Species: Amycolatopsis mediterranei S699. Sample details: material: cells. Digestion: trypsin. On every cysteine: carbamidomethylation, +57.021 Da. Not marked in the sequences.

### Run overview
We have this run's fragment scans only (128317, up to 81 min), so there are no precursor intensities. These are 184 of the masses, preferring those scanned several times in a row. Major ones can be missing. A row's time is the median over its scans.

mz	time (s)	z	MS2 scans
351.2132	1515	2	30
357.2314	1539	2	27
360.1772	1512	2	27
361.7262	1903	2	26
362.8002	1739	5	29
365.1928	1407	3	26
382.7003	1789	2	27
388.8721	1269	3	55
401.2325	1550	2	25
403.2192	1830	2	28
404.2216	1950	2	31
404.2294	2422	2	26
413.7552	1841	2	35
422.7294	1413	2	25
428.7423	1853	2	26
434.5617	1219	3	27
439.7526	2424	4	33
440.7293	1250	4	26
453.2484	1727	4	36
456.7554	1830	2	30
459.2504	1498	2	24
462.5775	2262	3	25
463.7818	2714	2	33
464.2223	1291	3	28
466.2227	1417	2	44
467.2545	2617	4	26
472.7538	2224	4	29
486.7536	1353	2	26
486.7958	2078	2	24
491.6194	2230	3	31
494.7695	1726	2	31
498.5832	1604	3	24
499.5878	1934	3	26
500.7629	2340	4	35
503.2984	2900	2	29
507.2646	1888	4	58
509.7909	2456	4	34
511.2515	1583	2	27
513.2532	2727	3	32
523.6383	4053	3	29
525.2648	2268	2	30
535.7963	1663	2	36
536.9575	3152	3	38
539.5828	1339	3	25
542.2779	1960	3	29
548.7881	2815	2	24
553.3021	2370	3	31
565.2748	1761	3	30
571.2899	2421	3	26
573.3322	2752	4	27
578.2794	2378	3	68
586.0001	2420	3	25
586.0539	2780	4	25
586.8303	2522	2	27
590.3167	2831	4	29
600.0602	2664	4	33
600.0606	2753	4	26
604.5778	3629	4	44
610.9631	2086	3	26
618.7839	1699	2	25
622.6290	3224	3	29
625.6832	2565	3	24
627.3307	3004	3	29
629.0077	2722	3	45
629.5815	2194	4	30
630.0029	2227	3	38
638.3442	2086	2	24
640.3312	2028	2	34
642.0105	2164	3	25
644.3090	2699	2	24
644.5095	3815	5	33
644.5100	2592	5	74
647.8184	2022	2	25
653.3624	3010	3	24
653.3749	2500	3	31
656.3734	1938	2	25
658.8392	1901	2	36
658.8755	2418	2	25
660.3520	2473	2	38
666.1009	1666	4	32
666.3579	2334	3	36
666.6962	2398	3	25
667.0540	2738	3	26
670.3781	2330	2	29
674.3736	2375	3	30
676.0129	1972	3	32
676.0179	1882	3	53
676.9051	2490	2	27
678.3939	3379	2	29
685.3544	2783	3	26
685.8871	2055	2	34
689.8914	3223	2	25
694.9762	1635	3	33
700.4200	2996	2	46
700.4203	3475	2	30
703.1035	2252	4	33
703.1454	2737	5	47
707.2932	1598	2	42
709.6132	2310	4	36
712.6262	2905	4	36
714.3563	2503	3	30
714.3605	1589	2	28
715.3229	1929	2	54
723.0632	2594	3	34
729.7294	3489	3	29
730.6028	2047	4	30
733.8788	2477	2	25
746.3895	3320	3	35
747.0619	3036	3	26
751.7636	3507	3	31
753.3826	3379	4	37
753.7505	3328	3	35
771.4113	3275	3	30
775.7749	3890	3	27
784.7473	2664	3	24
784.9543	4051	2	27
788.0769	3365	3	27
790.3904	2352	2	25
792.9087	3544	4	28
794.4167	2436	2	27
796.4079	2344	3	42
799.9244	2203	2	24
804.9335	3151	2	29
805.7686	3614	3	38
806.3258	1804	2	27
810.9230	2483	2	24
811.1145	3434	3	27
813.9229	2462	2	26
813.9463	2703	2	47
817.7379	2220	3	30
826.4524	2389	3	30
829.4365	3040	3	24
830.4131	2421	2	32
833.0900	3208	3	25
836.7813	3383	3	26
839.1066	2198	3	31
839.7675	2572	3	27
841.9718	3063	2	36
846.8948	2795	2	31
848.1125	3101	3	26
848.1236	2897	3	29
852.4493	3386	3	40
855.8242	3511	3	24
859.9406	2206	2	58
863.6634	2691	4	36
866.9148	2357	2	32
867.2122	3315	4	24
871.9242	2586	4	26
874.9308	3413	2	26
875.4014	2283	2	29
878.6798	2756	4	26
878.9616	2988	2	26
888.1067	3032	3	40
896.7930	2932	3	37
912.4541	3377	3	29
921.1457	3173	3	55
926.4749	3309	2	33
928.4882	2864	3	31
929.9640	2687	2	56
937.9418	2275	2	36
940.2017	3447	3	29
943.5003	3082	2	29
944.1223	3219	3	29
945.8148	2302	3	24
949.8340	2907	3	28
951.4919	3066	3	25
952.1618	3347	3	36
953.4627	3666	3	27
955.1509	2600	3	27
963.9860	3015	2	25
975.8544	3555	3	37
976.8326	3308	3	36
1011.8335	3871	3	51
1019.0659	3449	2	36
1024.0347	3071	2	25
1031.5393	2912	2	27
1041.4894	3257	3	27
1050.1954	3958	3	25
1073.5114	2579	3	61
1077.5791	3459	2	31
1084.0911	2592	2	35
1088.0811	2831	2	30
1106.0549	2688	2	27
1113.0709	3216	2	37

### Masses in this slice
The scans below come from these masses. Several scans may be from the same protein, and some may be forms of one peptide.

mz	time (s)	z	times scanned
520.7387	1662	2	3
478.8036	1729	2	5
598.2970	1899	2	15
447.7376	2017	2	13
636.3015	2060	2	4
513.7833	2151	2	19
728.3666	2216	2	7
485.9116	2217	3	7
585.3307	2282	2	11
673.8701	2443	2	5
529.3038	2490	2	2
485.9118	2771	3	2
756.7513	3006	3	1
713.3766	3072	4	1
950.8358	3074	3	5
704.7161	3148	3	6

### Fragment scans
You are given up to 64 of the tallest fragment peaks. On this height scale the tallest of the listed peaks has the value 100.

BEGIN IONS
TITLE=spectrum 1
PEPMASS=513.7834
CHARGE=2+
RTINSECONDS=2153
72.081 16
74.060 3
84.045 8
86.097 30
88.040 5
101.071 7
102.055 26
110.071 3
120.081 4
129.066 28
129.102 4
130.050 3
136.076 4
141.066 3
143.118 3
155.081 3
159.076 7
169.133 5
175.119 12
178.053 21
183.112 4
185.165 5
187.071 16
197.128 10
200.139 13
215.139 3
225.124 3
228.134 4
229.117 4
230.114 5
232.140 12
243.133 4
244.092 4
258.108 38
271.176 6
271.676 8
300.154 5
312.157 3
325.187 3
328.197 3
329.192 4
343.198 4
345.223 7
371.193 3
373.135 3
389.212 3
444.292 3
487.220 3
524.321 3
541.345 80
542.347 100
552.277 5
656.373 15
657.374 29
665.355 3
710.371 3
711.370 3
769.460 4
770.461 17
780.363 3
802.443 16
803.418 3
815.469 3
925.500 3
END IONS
Top hit: AGELDPVIGR
Match probability: 99%
Close rivals: none close
Peak annotations: {"y1+": 175.119, "y2+": 232.140, "y3+": 345.223, "y4+": 444.292, "y5+": 541.345, "y5++": 271.176, "y6+": 656.373, "y7+": 769.460, "b2+": 129.066, "b3+": 258.108, "b4+": 371.193, "y3-NH3+": 328.197, "y5-NH3+": 524.321, "a2+": 101.071, "a3+": 230.114, "a4+": 343.198, "int. GE-CO": 159.076, "int. PV-CO": 169.133, "int. GE": 187.071, "int. PV": 197.128, "int. EL-CO": 215.139, "int. EL-H2O": 225.124, "int. LD": 229.117, "int. EL": 243.133, "int. GEL": 300.154, "int. DPV": 312.157, "immonium V": 72.081, "immonium E-H2O": 84.045, "immonium L/I": 86.097, "immonium D": 88.040, "immonium E": 102.055}

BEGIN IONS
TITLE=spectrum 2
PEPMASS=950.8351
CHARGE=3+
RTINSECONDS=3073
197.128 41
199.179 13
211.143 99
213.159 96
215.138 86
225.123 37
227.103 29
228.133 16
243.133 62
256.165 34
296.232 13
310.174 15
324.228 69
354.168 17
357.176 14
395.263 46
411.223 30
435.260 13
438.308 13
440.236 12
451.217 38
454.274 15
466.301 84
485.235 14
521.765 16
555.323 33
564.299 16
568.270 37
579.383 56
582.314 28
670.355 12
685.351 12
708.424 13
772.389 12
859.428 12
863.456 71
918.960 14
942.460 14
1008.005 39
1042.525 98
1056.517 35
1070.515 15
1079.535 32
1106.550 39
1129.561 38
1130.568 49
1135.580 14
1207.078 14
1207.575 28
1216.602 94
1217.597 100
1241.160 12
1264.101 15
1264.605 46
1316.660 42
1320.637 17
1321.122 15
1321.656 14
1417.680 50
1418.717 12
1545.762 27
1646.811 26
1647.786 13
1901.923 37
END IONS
Top hit: ELEPLIAALPSATGATVSSPQFDTHAVK
Match probability: 90%
Close rivals: none close
Peak annotations: {"y4+": 454.274, "y5+": 555.323, "y6+": 670.355, "y9+": 1042.525, "y9++": 521.765, "y10+": 1129.561, "y11+": 1216.602, "b2+": 243.133, "b5+": 582.314, "y19-NH3++": 942.460, "b2-H2O+": 225.123, "b3-H2O+": 354.168, "b4-H2O+": 451.217, "b5-H2O+": 564.299, "a2+": 215.138, "int. IAA": 256.165, "int. PLI": 324.228, "int. PSAT": 357.176, "int. PLIA": 395.263, "int. PLIAA": 466.301, "int. PSATGA": 485.235, "int. PLIAAL": 579.383, "y10+ isotope": 1130.568, "y11+ isotope": 1217.597}

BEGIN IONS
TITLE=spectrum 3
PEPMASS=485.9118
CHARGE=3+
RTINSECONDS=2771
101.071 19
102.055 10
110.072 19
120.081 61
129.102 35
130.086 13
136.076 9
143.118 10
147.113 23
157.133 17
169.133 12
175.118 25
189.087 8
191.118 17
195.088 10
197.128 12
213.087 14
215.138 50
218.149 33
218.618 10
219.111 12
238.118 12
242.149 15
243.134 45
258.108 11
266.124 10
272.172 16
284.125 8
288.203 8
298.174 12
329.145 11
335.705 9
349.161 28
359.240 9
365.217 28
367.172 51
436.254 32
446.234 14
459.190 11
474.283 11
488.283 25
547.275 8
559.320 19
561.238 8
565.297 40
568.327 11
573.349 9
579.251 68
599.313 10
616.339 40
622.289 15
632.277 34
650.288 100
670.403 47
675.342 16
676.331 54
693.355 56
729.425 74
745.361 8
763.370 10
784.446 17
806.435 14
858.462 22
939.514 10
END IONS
Top hit: HGATPDALQEAFAK
Match probability: 99%
Close rivals: none close
Peak annotations: {"y1+": 147.113, "y2+": 218.149, "y3+": 365.217, "y4+": 436.254, "y5+": 565.297, "y6+": 693.355, "y7+": 806.435, "b2+": 195.088, "b3+": 266.124, "b4+": 367.172, "b6+": 579.251, "b7+": 650.288, "b8+": 763.370, "y1-H2O+": 129.102, "y1-NH3+": 130.086, "y6-H2O+": 675.342, "y6-NH3+": 676.331, "b4-H2O+": 349.161, "b6-H2O+": 561.238, "b7-H2O+": 632.277, "b8-H2O+": 745.361, "a7+": 622.289, "int. AF-CO": 191.118, "int. PD": 213.087, "int. AF": 219.111, "int. LQ": 242.149, "int. QE": 258.108, "int. PDA": 284.125, "int. QEA": 329.145, "immonium Q": 101.071, "immonium E": 102.055, "immonium H": 110.072, "immonium F": 120.081}

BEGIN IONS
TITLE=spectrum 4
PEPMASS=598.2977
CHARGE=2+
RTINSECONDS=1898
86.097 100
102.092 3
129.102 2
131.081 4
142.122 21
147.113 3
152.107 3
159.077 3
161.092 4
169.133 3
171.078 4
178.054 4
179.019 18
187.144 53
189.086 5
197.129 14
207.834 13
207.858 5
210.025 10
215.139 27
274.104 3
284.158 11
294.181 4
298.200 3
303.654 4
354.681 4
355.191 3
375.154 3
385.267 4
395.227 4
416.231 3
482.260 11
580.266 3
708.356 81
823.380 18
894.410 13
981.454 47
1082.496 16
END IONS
Top hit: ITSADPESTFK
Match probability: 99%
Close rivals: none close
Peak annotations: {"y1+": 147.113, "y2+": 294.181, "y3+": 395.227, "y4+": 482.260, "y6+": 708.356, "y6++": 354.681, "y7+": 823.380, "y8+": 894.410, "y9+": 981.454, "y10+": 1082.496, "b2+": 215.139, "y1-H2O+": 129.102, "b2-H2O+": 197.129, "b3-H2O+": 284.158, "a2+": 187.144, "int. SA-CO": 131.081, "int. SA": 159.077, "int. TS-CO": 161.092, "int. TS-H2O": 171.078, "int. TS": 189.086, "int. SAD": 274.104, "immonium L/I": 86.097}

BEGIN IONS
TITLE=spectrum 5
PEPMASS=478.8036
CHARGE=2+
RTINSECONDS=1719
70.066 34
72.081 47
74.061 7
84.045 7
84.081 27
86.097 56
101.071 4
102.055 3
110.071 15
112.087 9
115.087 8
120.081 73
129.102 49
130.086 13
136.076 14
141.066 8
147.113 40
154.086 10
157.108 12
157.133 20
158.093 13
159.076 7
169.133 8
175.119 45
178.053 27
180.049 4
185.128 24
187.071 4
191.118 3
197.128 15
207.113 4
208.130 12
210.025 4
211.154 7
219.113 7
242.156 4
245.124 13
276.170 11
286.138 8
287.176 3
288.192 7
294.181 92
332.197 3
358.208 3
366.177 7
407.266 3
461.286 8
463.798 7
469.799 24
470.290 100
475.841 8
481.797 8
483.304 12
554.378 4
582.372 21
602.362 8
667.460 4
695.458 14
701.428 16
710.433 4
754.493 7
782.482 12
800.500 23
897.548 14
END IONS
Top hit: RVVQVLSR
Match probability: 99%
Close rivals: none close
Peak annotations: {"y1+": 175.119, "y5+": 602.362, "y6+": 701.428, "y7+": 800.500, "b4+": 483.304, "b4++": 242.156, "b5+": 582.372, "b6+": 695.458, "b7+": 782.482, "y1-H2O+": 157.108, "y1-NH3+": 158.093, "y2-NH3+": 245.124, "y3-NH3+": 358.208, "a5+": 554.378, "a6+": 667.460, "a7+": 754.493, "precursor-H2O++": 469.799, "precursor-NH3++": 470.290, "immonium V": 72.081, "immonium Q-NH3": 84.045, "immonium L/I": 86.097, "immonium Q": 101.071, "immonium R-NH3": 112.087}

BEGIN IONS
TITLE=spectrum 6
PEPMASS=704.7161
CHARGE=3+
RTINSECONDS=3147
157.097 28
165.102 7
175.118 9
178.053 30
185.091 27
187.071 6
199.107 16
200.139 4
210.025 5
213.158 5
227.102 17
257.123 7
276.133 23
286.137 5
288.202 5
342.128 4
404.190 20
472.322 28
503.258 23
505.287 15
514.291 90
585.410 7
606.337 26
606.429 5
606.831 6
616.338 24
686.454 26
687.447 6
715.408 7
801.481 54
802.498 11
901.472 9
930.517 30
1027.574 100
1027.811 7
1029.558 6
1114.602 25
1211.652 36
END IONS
Top hit: FQQVLVGEPSPEDTIAILR
Match probability: 99%
Close rivals: none close
Peak annotations: {"y1+": 175.118, "y2+": 288.202, "y4+": 472.322, "y5+": 585.410, "y6+": 686.454, "y7+": 801.481, "y8+": 930.517, "y9+": 1027.574, "y9++": 514.291, "y10+": 1114.602, "y11+": 1211.652, "y11++": 606.337, "b2+": 276.133, "b3+": 404.190, "b4+": 503.258, "b5+": 616.338, "b6+": 715.408, "b8+": 901.472, "y9-H2O++": 505.287, "int. VG": 157.097, "int. PS": 185.091, "int. GE": 187.071, "int. EP-CO": 199.107, "int. VL": 213.158, "int. EP": 227.102, "int. QQ": 257.123, "int. VGE": 286.137, "int. PED": 342.128}

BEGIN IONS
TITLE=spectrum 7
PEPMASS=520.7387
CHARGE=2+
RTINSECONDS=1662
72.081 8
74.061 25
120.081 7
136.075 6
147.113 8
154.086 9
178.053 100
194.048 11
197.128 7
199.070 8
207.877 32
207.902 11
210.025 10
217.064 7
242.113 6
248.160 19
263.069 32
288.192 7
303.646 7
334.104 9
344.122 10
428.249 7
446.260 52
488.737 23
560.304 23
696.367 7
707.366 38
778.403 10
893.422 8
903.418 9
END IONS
Top hit: M[+15.9949]DAFNPTTK
Match probability: 99%
Close rivals: none close
Peak annotations: {"y1+": 147.113, "y2+": 248.160, "y4+": 446.260, "y5+": 560.304, "y6+": 707.366, "y7+": 778.403, "y8+": 893.422, "b2+": 263.069, "b3+": 334.104, "y4-H2O+": 428.249, "b2-CH4SO+": 199.070, "precursor-CH4SO++": 488.737, "immonium T": 74.061, "immonium F": 120.081}

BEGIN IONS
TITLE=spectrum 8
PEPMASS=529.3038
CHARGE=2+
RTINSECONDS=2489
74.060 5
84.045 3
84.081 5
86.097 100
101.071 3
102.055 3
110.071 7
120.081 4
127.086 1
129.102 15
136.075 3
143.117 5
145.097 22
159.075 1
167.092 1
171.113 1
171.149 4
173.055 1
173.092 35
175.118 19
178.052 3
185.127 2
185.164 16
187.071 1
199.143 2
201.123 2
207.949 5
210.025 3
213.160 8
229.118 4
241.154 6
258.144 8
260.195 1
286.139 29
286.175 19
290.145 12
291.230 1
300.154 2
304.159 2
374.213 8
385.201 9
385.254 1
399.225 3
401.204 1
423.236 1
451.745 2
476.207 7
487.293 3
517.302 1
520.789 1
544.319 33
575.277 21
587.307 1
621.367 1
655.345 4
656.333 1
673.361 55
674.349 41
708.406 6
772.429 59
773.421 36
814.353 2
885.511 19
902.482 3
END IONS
Top hit: TAIVEGLAQR
Match probability: 99%
Close rivals: none close
Peak annotations: {"y1+": 175.118, "y3+": 374.213, "y4+": 487.293, "y5+": 544.319, "y6+": 673.361, "y7+": 772.429, "y8+": 885.511, "b2+": 173.092, "b3+": 286.175, "y6-H2O+": 655.345, "y6-NH3+": 656.333, "a1+": 74.060, "a2+": 145.097, "precursor-NH3++": 520.789, "int. GL-CO": 143.117, "int. EG-CO": 159.075, "int. GL": 171.113, "int. AI": 185.127, "int. IV-CO": 185.164, "int. EG": 187.071, "int. VE-CO": 201.123, "int. IV": 213.160, "int. VE": 229.118, "int. EGL": 300.154, "int. IVEG": 399.225, "immonium E-H2O": 84.045, "immonium L/I": 86.097, "immonium Q": 101.071, "immonium E": 102.055}
Further peaks fit a co-eluting peptide: DGLVVVADDR/2 at m/z 529.78, with b2+ 173.055, b3+ 286.139, y2+ 290.145, y4+ 476.207, y5+ 575.277, y6+ 674.349

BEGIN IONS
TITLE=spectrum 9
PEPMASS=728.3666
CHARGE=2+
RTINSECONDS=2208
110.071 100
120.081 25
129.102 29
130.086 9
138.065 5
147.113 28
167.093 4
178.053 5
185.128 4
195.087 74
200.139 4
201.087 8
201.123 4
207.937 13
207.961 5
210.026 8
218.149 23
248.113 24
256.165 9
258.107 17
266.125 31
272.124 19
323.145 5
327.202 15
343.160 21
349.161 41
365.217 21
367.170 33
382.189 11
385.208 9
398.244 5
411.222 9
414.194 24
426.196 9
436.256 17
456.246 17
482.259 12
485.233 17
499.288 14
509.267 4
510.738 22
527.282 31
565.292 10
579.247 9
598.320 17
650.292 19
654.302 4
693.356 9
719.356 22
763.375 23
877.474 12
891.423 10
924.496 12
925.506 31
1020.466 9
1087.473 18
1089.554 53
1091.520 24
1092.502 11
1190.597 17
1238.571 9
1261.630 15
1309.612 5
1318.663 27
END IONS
The same neutral mass as scan 3, in a different charge state, but 9 min earlier. Recurring here: scan 3's b7+, b8+, y1+, y2+, y3+, y4+, y5+ and y6+.
Top hit: HGATPDALQEAFAK
Match probability: 99%
Close rivals: none close
Peak annotations: {"y1+": 147.113, "y2+": 218.149, "y3+": 365.217, "y4+": 436.256, "y5+": 565.292, "y6+": 693.356, "y8+": 877.474, "y10+": 1089.554, "y11+": 1190.597, "y12+": 1261.630, "y13+": 1318.663, "b2+": 195.087, "b3+": 266.125, "b4+": 367.170, "b6+": 579.247, "b7+": 650.292, "b8+": 763.375, "b8++": 382.189, "b9+": 891.423, "b10+": 1020.466, "b10++": 510.738, "b11+": 1091.520, "b12+": 1238.571, "b13+": 1309.612, "y1-H2O+": 129.102, "y1-NH3+": 130.086, "y2-H2O+": 200.139, "y2-NH3+": 201.123, "b3-H2O+": 248.113, "b4-H2O+": 349.161, "a2+": 167.093, "precursor-H2O++": 719.356, "int. AL": 185.128, "int. EA": 201.087, "int. QE": 258.107, "int. PDALQE": 654.302, "immonium H": 110.071, "immonium F": 120.081}

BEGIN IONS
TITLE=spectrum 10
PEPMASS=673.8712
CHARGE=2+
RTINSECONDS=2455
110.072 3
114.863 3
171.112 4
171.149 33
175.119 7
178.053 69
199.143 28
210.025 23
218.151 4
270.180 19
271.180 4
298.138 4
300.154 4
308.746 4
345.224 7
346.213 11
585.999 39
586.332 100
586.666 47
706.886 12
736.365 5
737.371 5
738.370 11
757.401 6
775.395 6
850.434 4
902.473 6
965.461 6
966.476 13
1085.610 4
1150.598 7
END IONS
Top hit: VVALDLGSM[+15.9949]VAGAK
Match probability: 90%
Close rivals: none close
Peak annotations: {"y2+": 218.151, "y4+": 346.213, "y8+": 736.365, "b2+": 199.143, "b3+": 270.180, "b9+": 902.473, "a2+": 171.149, "int. ALD": 300.154}

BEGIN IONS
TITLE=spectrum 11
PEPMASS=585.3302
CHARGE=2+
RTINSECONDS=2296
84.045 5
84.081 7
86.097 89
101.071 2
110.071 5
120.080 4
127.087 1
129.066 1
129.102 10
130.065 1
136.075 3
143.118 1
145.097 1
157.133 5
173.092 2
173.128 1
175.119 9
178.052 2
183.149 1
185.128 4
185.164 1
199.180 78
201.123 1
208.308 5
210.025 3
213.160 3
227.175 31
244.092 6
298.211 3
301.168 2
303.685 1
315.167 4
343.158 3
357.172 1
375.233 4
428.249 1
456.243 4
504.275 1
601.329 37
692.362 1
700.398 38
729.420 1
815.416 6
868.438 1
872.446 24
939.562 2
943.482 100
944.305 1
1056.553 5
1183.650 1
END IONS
Top hit: IIAGDVPESLR
Match probability: 99%
Close rivals: none close
Peak annotations: {"y1+": 175.119, "y3+": 375.233, "y4+": 504.275, "y5+": 601.329, "y5++": 301.168, "y6+": 700.398, "y7+": 815.416, "y8+": 872.446, "y9+": 943.482, "b2+": 227.175, "b3+": 298.211, "a2+": 199.180, "int. AG-CO": 101.071, "int. AG": 129.066, "int. IA-CO": 157.133, "int. SL-CO": 173.128, "int. IA": 185.128, "int. SL": 201.123, "int. AGD": 244.092, "int. AGDV": 343.158, "immonium E-H2O": 84.045, "immonium L/I": 86.097}

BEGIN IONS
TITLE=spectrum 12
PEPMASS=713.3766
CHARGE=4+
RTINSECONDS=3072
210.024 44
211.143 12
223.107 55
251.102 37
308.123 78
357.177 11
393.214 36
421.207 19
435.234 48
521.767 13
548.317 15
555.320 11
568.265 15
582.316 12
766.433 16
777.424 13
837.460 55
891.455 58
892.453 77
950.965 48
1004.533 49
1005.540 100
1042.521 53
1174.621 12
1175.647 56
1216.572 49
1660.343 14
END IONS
Same neutral mass as scan 2, in a different charge state and at about the same time. The peaks in common include scan 2's b5+, y5+, y9+ and y9++.
Top hit: ELEPLIAALPSATGATVSSPQFDTHAVK
Match probability: 90%
Close rivals: none close
Peak annotations: {"y5+": 555.320, "y9+": 1042.521, "y9++": 521.767, "y11+": 1216.572, "y19++": 950.965, "b5+": 582.316, "b7+": 766.433, "b8+": 837.460}
Further peaks fit a co-eluting peptide: SYGIIDEVLPYR/2 at m/z 712.88, with b2+ 251.102, b3+ 308.123, b4+ 421.207, y3+ 435.234, y4+ 548.317, y7+ 891.455, y8+ 1004.533

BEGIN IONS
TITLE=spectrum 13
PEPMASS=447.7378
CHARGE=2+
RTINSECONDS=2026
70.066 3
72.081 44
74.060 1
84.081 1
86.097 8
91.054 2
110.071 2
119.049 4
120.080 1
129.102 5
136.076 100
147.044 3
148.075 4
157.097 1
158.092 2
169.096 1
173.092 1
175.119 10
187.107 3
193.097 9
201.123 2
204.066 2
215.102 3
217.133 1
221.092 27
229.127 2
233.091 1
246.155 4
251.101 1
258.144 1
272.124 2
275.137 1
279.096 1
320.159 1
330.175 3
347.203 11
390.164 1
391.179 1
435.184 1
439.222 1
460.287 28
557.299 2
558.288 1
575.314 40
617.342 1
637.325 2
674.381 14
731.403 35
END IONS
Top hit: YGVDLTAR
Match probability: 99%
Close rivals: none close
Peak annotations: {"y1+": 175.119, "y2+": 246.155, "y3+": 347.203, "y4+": 460.287, "y5+": 575.314, "y6+": 674.381, "y7+": 731.403, "b2+": 221.092, "b3+": 320.159, "b4+": 435.184, "y1-NH3+": 158.092, "y2-NH3+": 229.127, "y3-NH3+": 330.175, "y5-H2O+": 557.299, "y5-NH3+": 558.288, "a2+": 193.097, "precursor-NH3++": 439.222, "int. GV-CO": 129.102, "int. GV": 157.097, "int. TA": 173.092, "int. VD-CO": 187.107, "int. VD": 215.102, "int. GVD": 272.124, "immonium V": 72.081, "immonium T": 74.060, "immonium L/I": 86.097, "immonium Y": 136.076}

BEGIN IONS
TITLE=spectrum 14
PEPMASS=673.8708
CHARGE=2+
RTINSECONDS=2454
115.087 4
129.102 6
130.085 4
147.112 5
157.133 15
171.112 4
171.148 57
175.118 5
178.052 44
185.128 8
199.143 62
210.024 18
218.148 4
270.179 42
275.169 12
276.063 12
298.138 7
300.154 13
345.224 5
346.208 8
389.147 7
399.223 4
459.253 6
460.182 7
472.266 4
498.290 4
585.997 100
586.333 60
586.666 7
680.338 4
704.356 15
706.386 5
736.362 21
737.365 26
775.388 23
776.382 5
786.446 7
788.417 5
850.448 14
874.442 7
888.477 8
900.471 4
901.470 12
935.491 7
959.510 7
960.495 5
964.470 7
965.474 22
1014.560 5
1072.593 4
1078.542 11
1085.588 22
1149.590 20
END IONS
Same precursor as scan 10 and at about the same time. The peaks in common include scan 10's b2+, b3+, y2+, y4+ and y8+.
Top hit: VVALDLGSM[+15.9949]VAGAK
Match probability: 99%
Close rivals: none close
Peak annotations: {"y1+": 147.112, "y2+": 218.148, "y3+": 275.169, "y4+": 346.208, "y8+": 736.362, "y10+": 964.470, "b2+": 199.143, "b3+": 270.179, "b5+": 498.290, "y1-H2O+": 129.102, "y1-NH3+": 130.085, "y10-CH4SO+": 900.471, "a2+": 171.148, "int. ALD": 300.154, "int. VALD": 399.223}

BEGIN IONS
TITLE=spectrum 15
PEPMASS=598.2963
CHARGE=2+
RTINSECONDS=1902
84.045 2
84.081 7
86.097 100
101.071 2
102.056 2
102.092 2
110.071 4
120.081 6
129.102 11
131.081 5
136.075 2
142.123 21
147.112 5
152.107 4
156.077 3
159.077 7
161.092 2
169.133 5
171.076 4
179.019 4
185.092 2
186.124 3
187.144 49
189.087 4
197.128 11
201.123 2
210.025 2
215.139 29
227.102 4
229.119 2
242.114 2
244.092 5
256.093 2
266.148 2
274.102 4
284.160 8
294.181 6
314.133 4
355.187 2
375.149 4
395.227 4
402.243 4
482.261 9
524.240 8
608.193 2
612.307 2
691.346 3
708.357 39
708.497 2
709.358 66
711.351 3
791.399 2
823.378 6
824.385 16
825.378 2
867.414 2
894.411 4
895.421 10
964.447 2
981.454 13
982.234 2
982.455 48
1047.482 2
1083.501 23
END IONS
The same precursor as scan 4 and at about the same time. The peaks in common include scan 4's y1+, y2+, y3+, y4+, y6+, y7+, y8+ and y9+.
Top hit: ITSADPESTFK
Match probability: 99%
Close rivals: none close
Peak annotations: {"y1+": 147.112, "y2+": 294.181, "y3+": 395.227, "y4+": 482.261, "y6+": 708.357, "y7+": 823.378, "y8+": 894.411, "y9+": 981.454, "b2+": 215.139, "y1-H2O+": 129.102, "b2-H2O+": 197.128, "b3-H2O+": 284.160, "a2+": 187.144, "int. SA-CO": 131.081, "int. SA": 159.077, "int. TS-CO": 161.092, "int. TS-H2O": 171.076, "int. TS": 189.087, "int. PE": 227.102, "int. SAD-H2O": 256.093, "int. SAD": 274.102, "int. PES": 314.133, "int. TSAD": 375.149, "immonium E-H2O": 84.045, "immonium K-NH3": 84.081, "immonium L/I": 86.097, "immonium E": 102.056, "immonium F": 120.081}

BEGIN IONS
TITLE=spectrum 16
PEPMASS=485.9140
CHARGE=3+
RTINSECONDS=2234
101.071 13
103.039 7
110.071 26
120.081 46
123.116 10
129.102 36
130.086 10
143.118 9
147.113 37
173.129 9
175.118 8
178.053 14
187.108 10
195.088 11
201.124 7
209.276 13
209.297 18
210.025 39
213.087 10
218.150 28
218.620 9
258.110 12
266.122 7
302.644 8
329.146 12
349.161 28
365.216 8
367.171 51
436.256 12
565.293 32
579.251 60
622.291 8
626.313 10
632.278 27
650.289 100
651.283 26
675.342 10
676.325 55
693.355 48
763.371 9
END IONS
Same neutral mass as scan 9, in a different charge state and at about the same time. Shared peaks include scan 9's b7+, b8+, y1+, y2+, y3+, y4+, y5+ and y6+.
Top hit: HGATPDALQEAFAK
Match probability: 99%
Close rivals: none close
Peak annotations: {"y1+": 147.113, "y2+": 218.150, "y3+": 365.216, "y4+": 436.256, "y5+": 565.293, "y6+": 693.355, "b2+": 195.088, "b3+": 266.122, "b4+": 367.171, "b6+": 579.251, "b7+": 650.289, "b8+": 763.371, "y1-H2O+": 129.102, "y1-NH3+": 130.086, "y2-NH3+": 201.124, "y6-H2O+": 675.342, "y6-NH3+": 676.325, "b4-H2O+": 349.161, "b7-H2O+": 632.278, "a7+": 622.291, "int. PD": 213.087, "int. QE": 258.110, "int. QEA": 329.146, "immonium Q": 101.071, "immonium H": 110.071, "immonium F": 120.081}

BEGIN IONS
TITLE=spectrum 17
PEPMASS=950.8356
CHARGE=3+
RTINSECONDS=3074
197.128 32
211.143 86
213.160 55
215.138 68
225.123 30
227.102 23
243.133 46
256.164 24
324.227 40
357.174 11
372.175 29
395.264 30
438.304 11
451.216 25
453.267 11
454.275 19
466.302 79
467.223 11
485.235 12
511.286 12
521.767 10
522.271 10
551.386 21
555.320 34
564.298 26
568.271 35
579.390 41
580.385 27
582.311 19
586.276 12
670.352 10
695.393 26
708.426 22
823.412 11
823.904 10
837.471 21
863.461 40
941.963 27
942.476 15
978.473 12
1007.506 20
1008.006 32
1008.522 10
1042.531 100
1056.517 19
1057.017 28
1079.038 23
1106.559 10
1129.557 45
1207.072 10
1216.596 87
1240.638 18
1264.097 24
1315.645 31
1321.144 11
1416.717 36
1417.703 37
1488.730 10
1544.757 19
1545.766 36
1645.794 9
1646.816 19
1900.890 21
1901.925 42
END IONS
Same precursor as scan 2 and at about the same time. Shared peaks include scan 2's b5+, y4+, y5+, y6+, y9+, y9++, y10+ and y11+.
Top hit: ELEPLIAALPSATGATVSSPQFDTHAVK
Match probability: 99%
Close rivals: none close
Peak annotations: {"y4+": 454.275, "y5+": 555.320, "y6+": 670.352, "y9+": 1042.531, "y9++": 521.767, "y10+": 1129.557, "y11+": 1216.596, "y12+": 1315.645, "y13+": 1416.717, "y15+": 1544.757, "y16+": 1645.794, "y16++": 823.412, "y20++": 1007.506, "b2+": 243.133, "b3+": 372.175, "b5+": 582.311, "b6+": 695.393, "b8+": 837.471, "y19-H2O++": 941.963, "y19-NH3++": 942.476, "b2-H2O+": 225.123, "b4-H2O+": 451.216, "b5-H2O+": 564.298, "a2+": 215.138, "int. PL": 211.143, "int. EP": 227.102, "int. IAA": 256.164, "int. PLI": 324.227, "int. PSAT": 357.174, "int. PLIA": 395.264, "int. LEPL": 453.267, "int. PLIAA": 466.302, "int. PSATGA": 485.235, "y9++ isotope": 522.271, "y20++ isotope": 1008.006, "y15+ isotope": 1545.766}

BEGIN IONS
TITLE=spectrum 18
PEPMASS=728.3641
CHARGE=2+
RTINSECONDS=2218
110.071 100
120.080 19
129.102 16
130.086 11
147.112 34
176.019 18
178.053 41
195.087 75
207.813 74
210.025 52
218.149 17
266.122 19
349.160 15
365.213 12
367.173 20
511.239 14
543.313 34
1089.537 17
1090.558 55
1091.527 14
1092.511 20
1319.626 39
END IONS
The same neutral mass as scan 3, in a different charge state, but 9 min earlier. Recurring here: scan 3's b2+, b3+, b4+, y1+, y2+ and y3+.
Top hit: HGATPDALQEAFAK
Match probability: 90%
Close rivals: none close
Peak annotations: {"y1+": 147.112, "y2+": 218.149, "y3+": 365.213, "y10+": 1089.537, "b2+": 195.087, "b3+": 266.122, "b4+": 367.173, "b11+": 1091.527, "y1-H2O+": 129.102, "y1-NH3+": 130.086, "b4-H2O+": 349.160, "immonium H": 110.071, "immonium F": 120.080}

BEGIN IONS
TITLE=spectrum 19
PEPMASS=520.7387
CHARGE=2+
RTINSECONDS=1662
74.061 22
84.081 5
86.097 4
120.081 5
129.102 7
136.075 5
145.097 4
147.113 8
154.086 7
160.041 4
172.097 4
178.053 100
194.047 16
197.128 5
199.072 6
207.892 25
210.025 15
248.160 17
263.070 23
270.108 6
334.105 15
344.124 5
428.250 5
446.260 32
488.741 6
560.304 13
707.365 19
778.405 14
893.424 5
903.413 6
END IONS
The same precursor as scan 7 and at about the same time. The peaks in common include scan 7's b3+, y1+, y2+, y4+, y5+, y6+, y7+ and y8+.
Top hit: M[+15.9949]DAFNPTTK
Match probability: 99%
Close rivals: none close
Peak annotations: {"y1+": 147.113, "y2+": 248.160, "y4+": 446.260, "y5+": 560.304, "y6+": 707.365, "y7+": 778.405, "y8+": 893.424, "b2+": 263.070, "b3+": 334.105, "y1-H2O+": 129.102, "y4-H2O+": 428.250, "b2-CH4SO+": 199.072, "b3-CH4SO+": 270.108, "precursor-CH4SO++": 488.741, "immonium T": 74.061, "immonium K-NH3": 84.081, "immonium F": 120.081}

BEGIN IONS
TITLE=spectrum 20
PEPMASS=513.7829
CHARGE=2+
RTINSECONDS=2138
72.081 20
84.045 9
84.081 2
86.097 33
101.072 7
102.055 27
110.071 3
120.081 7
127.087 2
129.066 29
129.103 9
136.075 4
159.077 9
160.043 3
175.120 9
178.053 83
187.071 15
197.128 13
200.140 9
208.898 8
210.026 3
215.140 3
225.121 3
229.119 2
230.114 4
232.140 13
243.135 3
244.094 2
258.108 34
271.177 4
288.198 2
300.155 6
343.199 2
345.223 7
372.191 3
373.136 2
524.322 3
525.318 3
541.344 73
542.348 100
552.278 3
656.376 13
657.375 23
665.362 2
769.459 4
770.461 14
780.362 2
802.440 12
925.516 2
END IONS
The same precursor as scan 1 and at about the same time. The peaks in common include that scan's b3+, y1+, y2+, y3+, y5+, y5++, y6+ and y7+.
Top hit: AGELDPVIGR
Match probability: 99%
Close rivals: none close
Peak annotations: {"y1+": 175.120, "y2+": 232.140, "y3+": 345.223, "y5+": 541.344, "y5++": 271.177, "y6+": 656.376, "y7+": 769.459, "b2+": 129.066, "b3+": 258.108, "y5-NH3+": 524.322, "a2+": 101.072, "a3+": 230.114, "int. GEL": 300.155, "immonium V": 72.081, "immonium E-H2O": 84.045, "immonium L/I": 86.097, "immonium E": 102.055}

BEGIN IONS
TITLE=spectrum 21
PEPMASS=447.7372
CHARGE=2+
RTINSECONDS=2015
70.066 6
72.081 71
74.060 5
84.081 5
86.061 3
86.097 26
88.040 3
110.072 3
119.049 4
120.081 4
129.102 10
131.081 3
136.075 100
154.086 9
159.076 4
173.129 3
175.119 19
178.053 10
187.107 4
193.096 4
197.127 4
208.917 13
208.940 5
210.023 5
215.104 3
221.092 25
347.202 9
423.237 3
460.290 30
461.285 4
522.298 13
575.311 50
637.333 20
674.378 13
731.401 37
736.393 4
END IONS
Same precursor as scan 13 and at about the same time. Shared peaks include scan 13's b2+, y1+, y3+, y4+, y5+, y6+ and y7+.
Top hit: YGVDLTAR
Match probability: 99%
Close rivals: none close
Peak annotations: {"y1+": 175.119, "y3+": 347.202, "y4+": 460.290, "y5+": 575.311, "y6+": 674.378, "y7+": 731.401, "b2+": 221.092, "a2+": 193.096, "int. VD-CO": 187.107, "int. VD": 215.104, "immonium V": 72.081, "immonium T": 74.060, "immonium L/I": 86.097, "immonium D": 88.040, "immonium Y": 136.075}

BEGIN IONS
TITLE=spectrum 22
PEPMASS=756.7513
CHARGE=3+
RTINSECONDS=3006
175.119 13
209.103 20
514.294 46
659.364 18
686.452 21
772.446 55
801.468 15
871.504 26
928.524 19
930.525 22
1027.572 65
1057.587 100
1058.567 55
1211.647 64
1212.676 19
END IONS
Against scan 6, the neutral mass is about 156.11 Da heavier. Shared peaks include scan 6's y1+, y6+, y7+, y8+, y9+, y9++ and y11+. Moved by the same mass: scan 6's b4+ to 659.364 (b5+ here), b5+ to 772.446 (b6+ here), b6+ to 871.504 (b7+ here), b8+ to 1057.587 (b9+ here).
Top hit: RFQQVLVGEPSPEDTIAILR
Match probability: 99%
Close rivals: none close
Peak annotations: {"y1+": 175.119, "y6+": 686.452, "y7+": 801.468, "y8+": 930.525, "y9+": 1027.572, "y9++": 514.294, "y11+": 1211.647, "b5+": 659.364, "b6+": 772.446, "b7+": 871.504, "b8+": 928.524, "b9+": 1057.587}

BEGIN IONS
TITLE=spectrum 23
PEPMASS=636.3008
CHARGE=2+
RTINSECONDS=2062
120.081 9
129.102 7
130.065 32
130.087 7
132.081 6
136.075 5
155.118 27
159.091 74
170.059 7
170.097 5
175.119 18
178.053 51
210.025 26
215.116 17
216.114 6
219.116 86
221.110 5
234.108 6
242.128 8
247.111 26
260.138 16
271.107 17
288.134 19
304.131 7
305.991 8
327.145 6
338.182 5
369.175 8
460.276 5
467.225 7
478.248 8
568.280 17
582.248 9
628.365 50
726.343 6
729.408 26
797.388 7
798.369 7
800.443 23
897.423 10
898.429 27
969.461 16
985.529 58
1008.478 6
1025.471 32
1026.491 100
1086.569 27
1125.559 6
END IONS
Top hit: M[+15.9949]VGATTLDEYR
Match probability: 99%
Close rivals: none close
Peak annotations: {"y1+": 175.119, "y2+": 338.182, "y3+": 467.225, "y4+": 582.248, "y7+": 897.423, "y9+": 1025.471, "b2+": 247.111, "b3+": 304.131, "y9-NH3+": 1008.478, "a2+": 219.116, "immonium Y": 136.075}
Further peaks fit a co-eluting peptide: WTGGAATPAEAIK/2 at m/z 636.83, with b2+ 288.134, y4+ 460.276, y6+ 628.365, y7+ 729.408, y8+ 800.443, y11+ 985.529, y12+ 1086.569

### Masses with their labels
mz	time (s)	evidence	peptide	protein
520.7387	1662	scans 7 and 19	M[+15.9949]DAFNPTTK	clpB
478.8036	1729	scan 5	RVVQVLSR	clpB
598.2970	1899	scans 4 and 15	ITSADPESTFK	clpB
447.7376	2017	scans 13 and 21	YGVDLTAR	clpB
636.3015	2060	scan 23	M[+15.9949]VGATTLDEYR	clpB
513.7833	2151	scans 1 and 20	AGELDPVIGR	clpB
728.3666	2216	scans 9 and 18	HGATPDALQEAFAK	clpB
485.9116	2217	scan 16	HGATPDALQEAFAK	clpB
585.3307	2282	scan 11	IIAGDVPESLR	clpB
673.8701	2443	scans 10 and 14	VVALDLGSM[+15.9949]VAGAK	clpB
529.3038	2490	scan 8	TAIVEGLAQR	clpB
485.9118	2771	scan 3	HGATPDALQEAFAK	clpB
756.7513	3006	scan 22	RFQQVLVGEPSPEDTIAILR	clpB
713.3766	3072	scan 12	ELEPLIAALPSATGATVSSPQFDTHAVK	clpB
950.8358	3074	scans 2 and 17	ELEPLIAALPSATGATVSSPQFDTHAVK	clpB
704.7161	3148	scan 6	FQQVLVGEPSPEDTIAILR	clpB

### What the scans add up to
- Scans 1, 2, 3, 4, 5, 6, 7, 8, 9, 10, 11, 12, 13, 14, 15, 16, 17, 18, 19, 20, 21, 22 and 23: 13 peptides of Chaperone protein ClpB (clpB, A0A9R0P8C6). These scans cover residues 1-9, 63-90, 130-143, 150-160, 165-172, 175-184, 190-197, 214-234, 238-251, 313-323 and 335-354 of its 865 residues.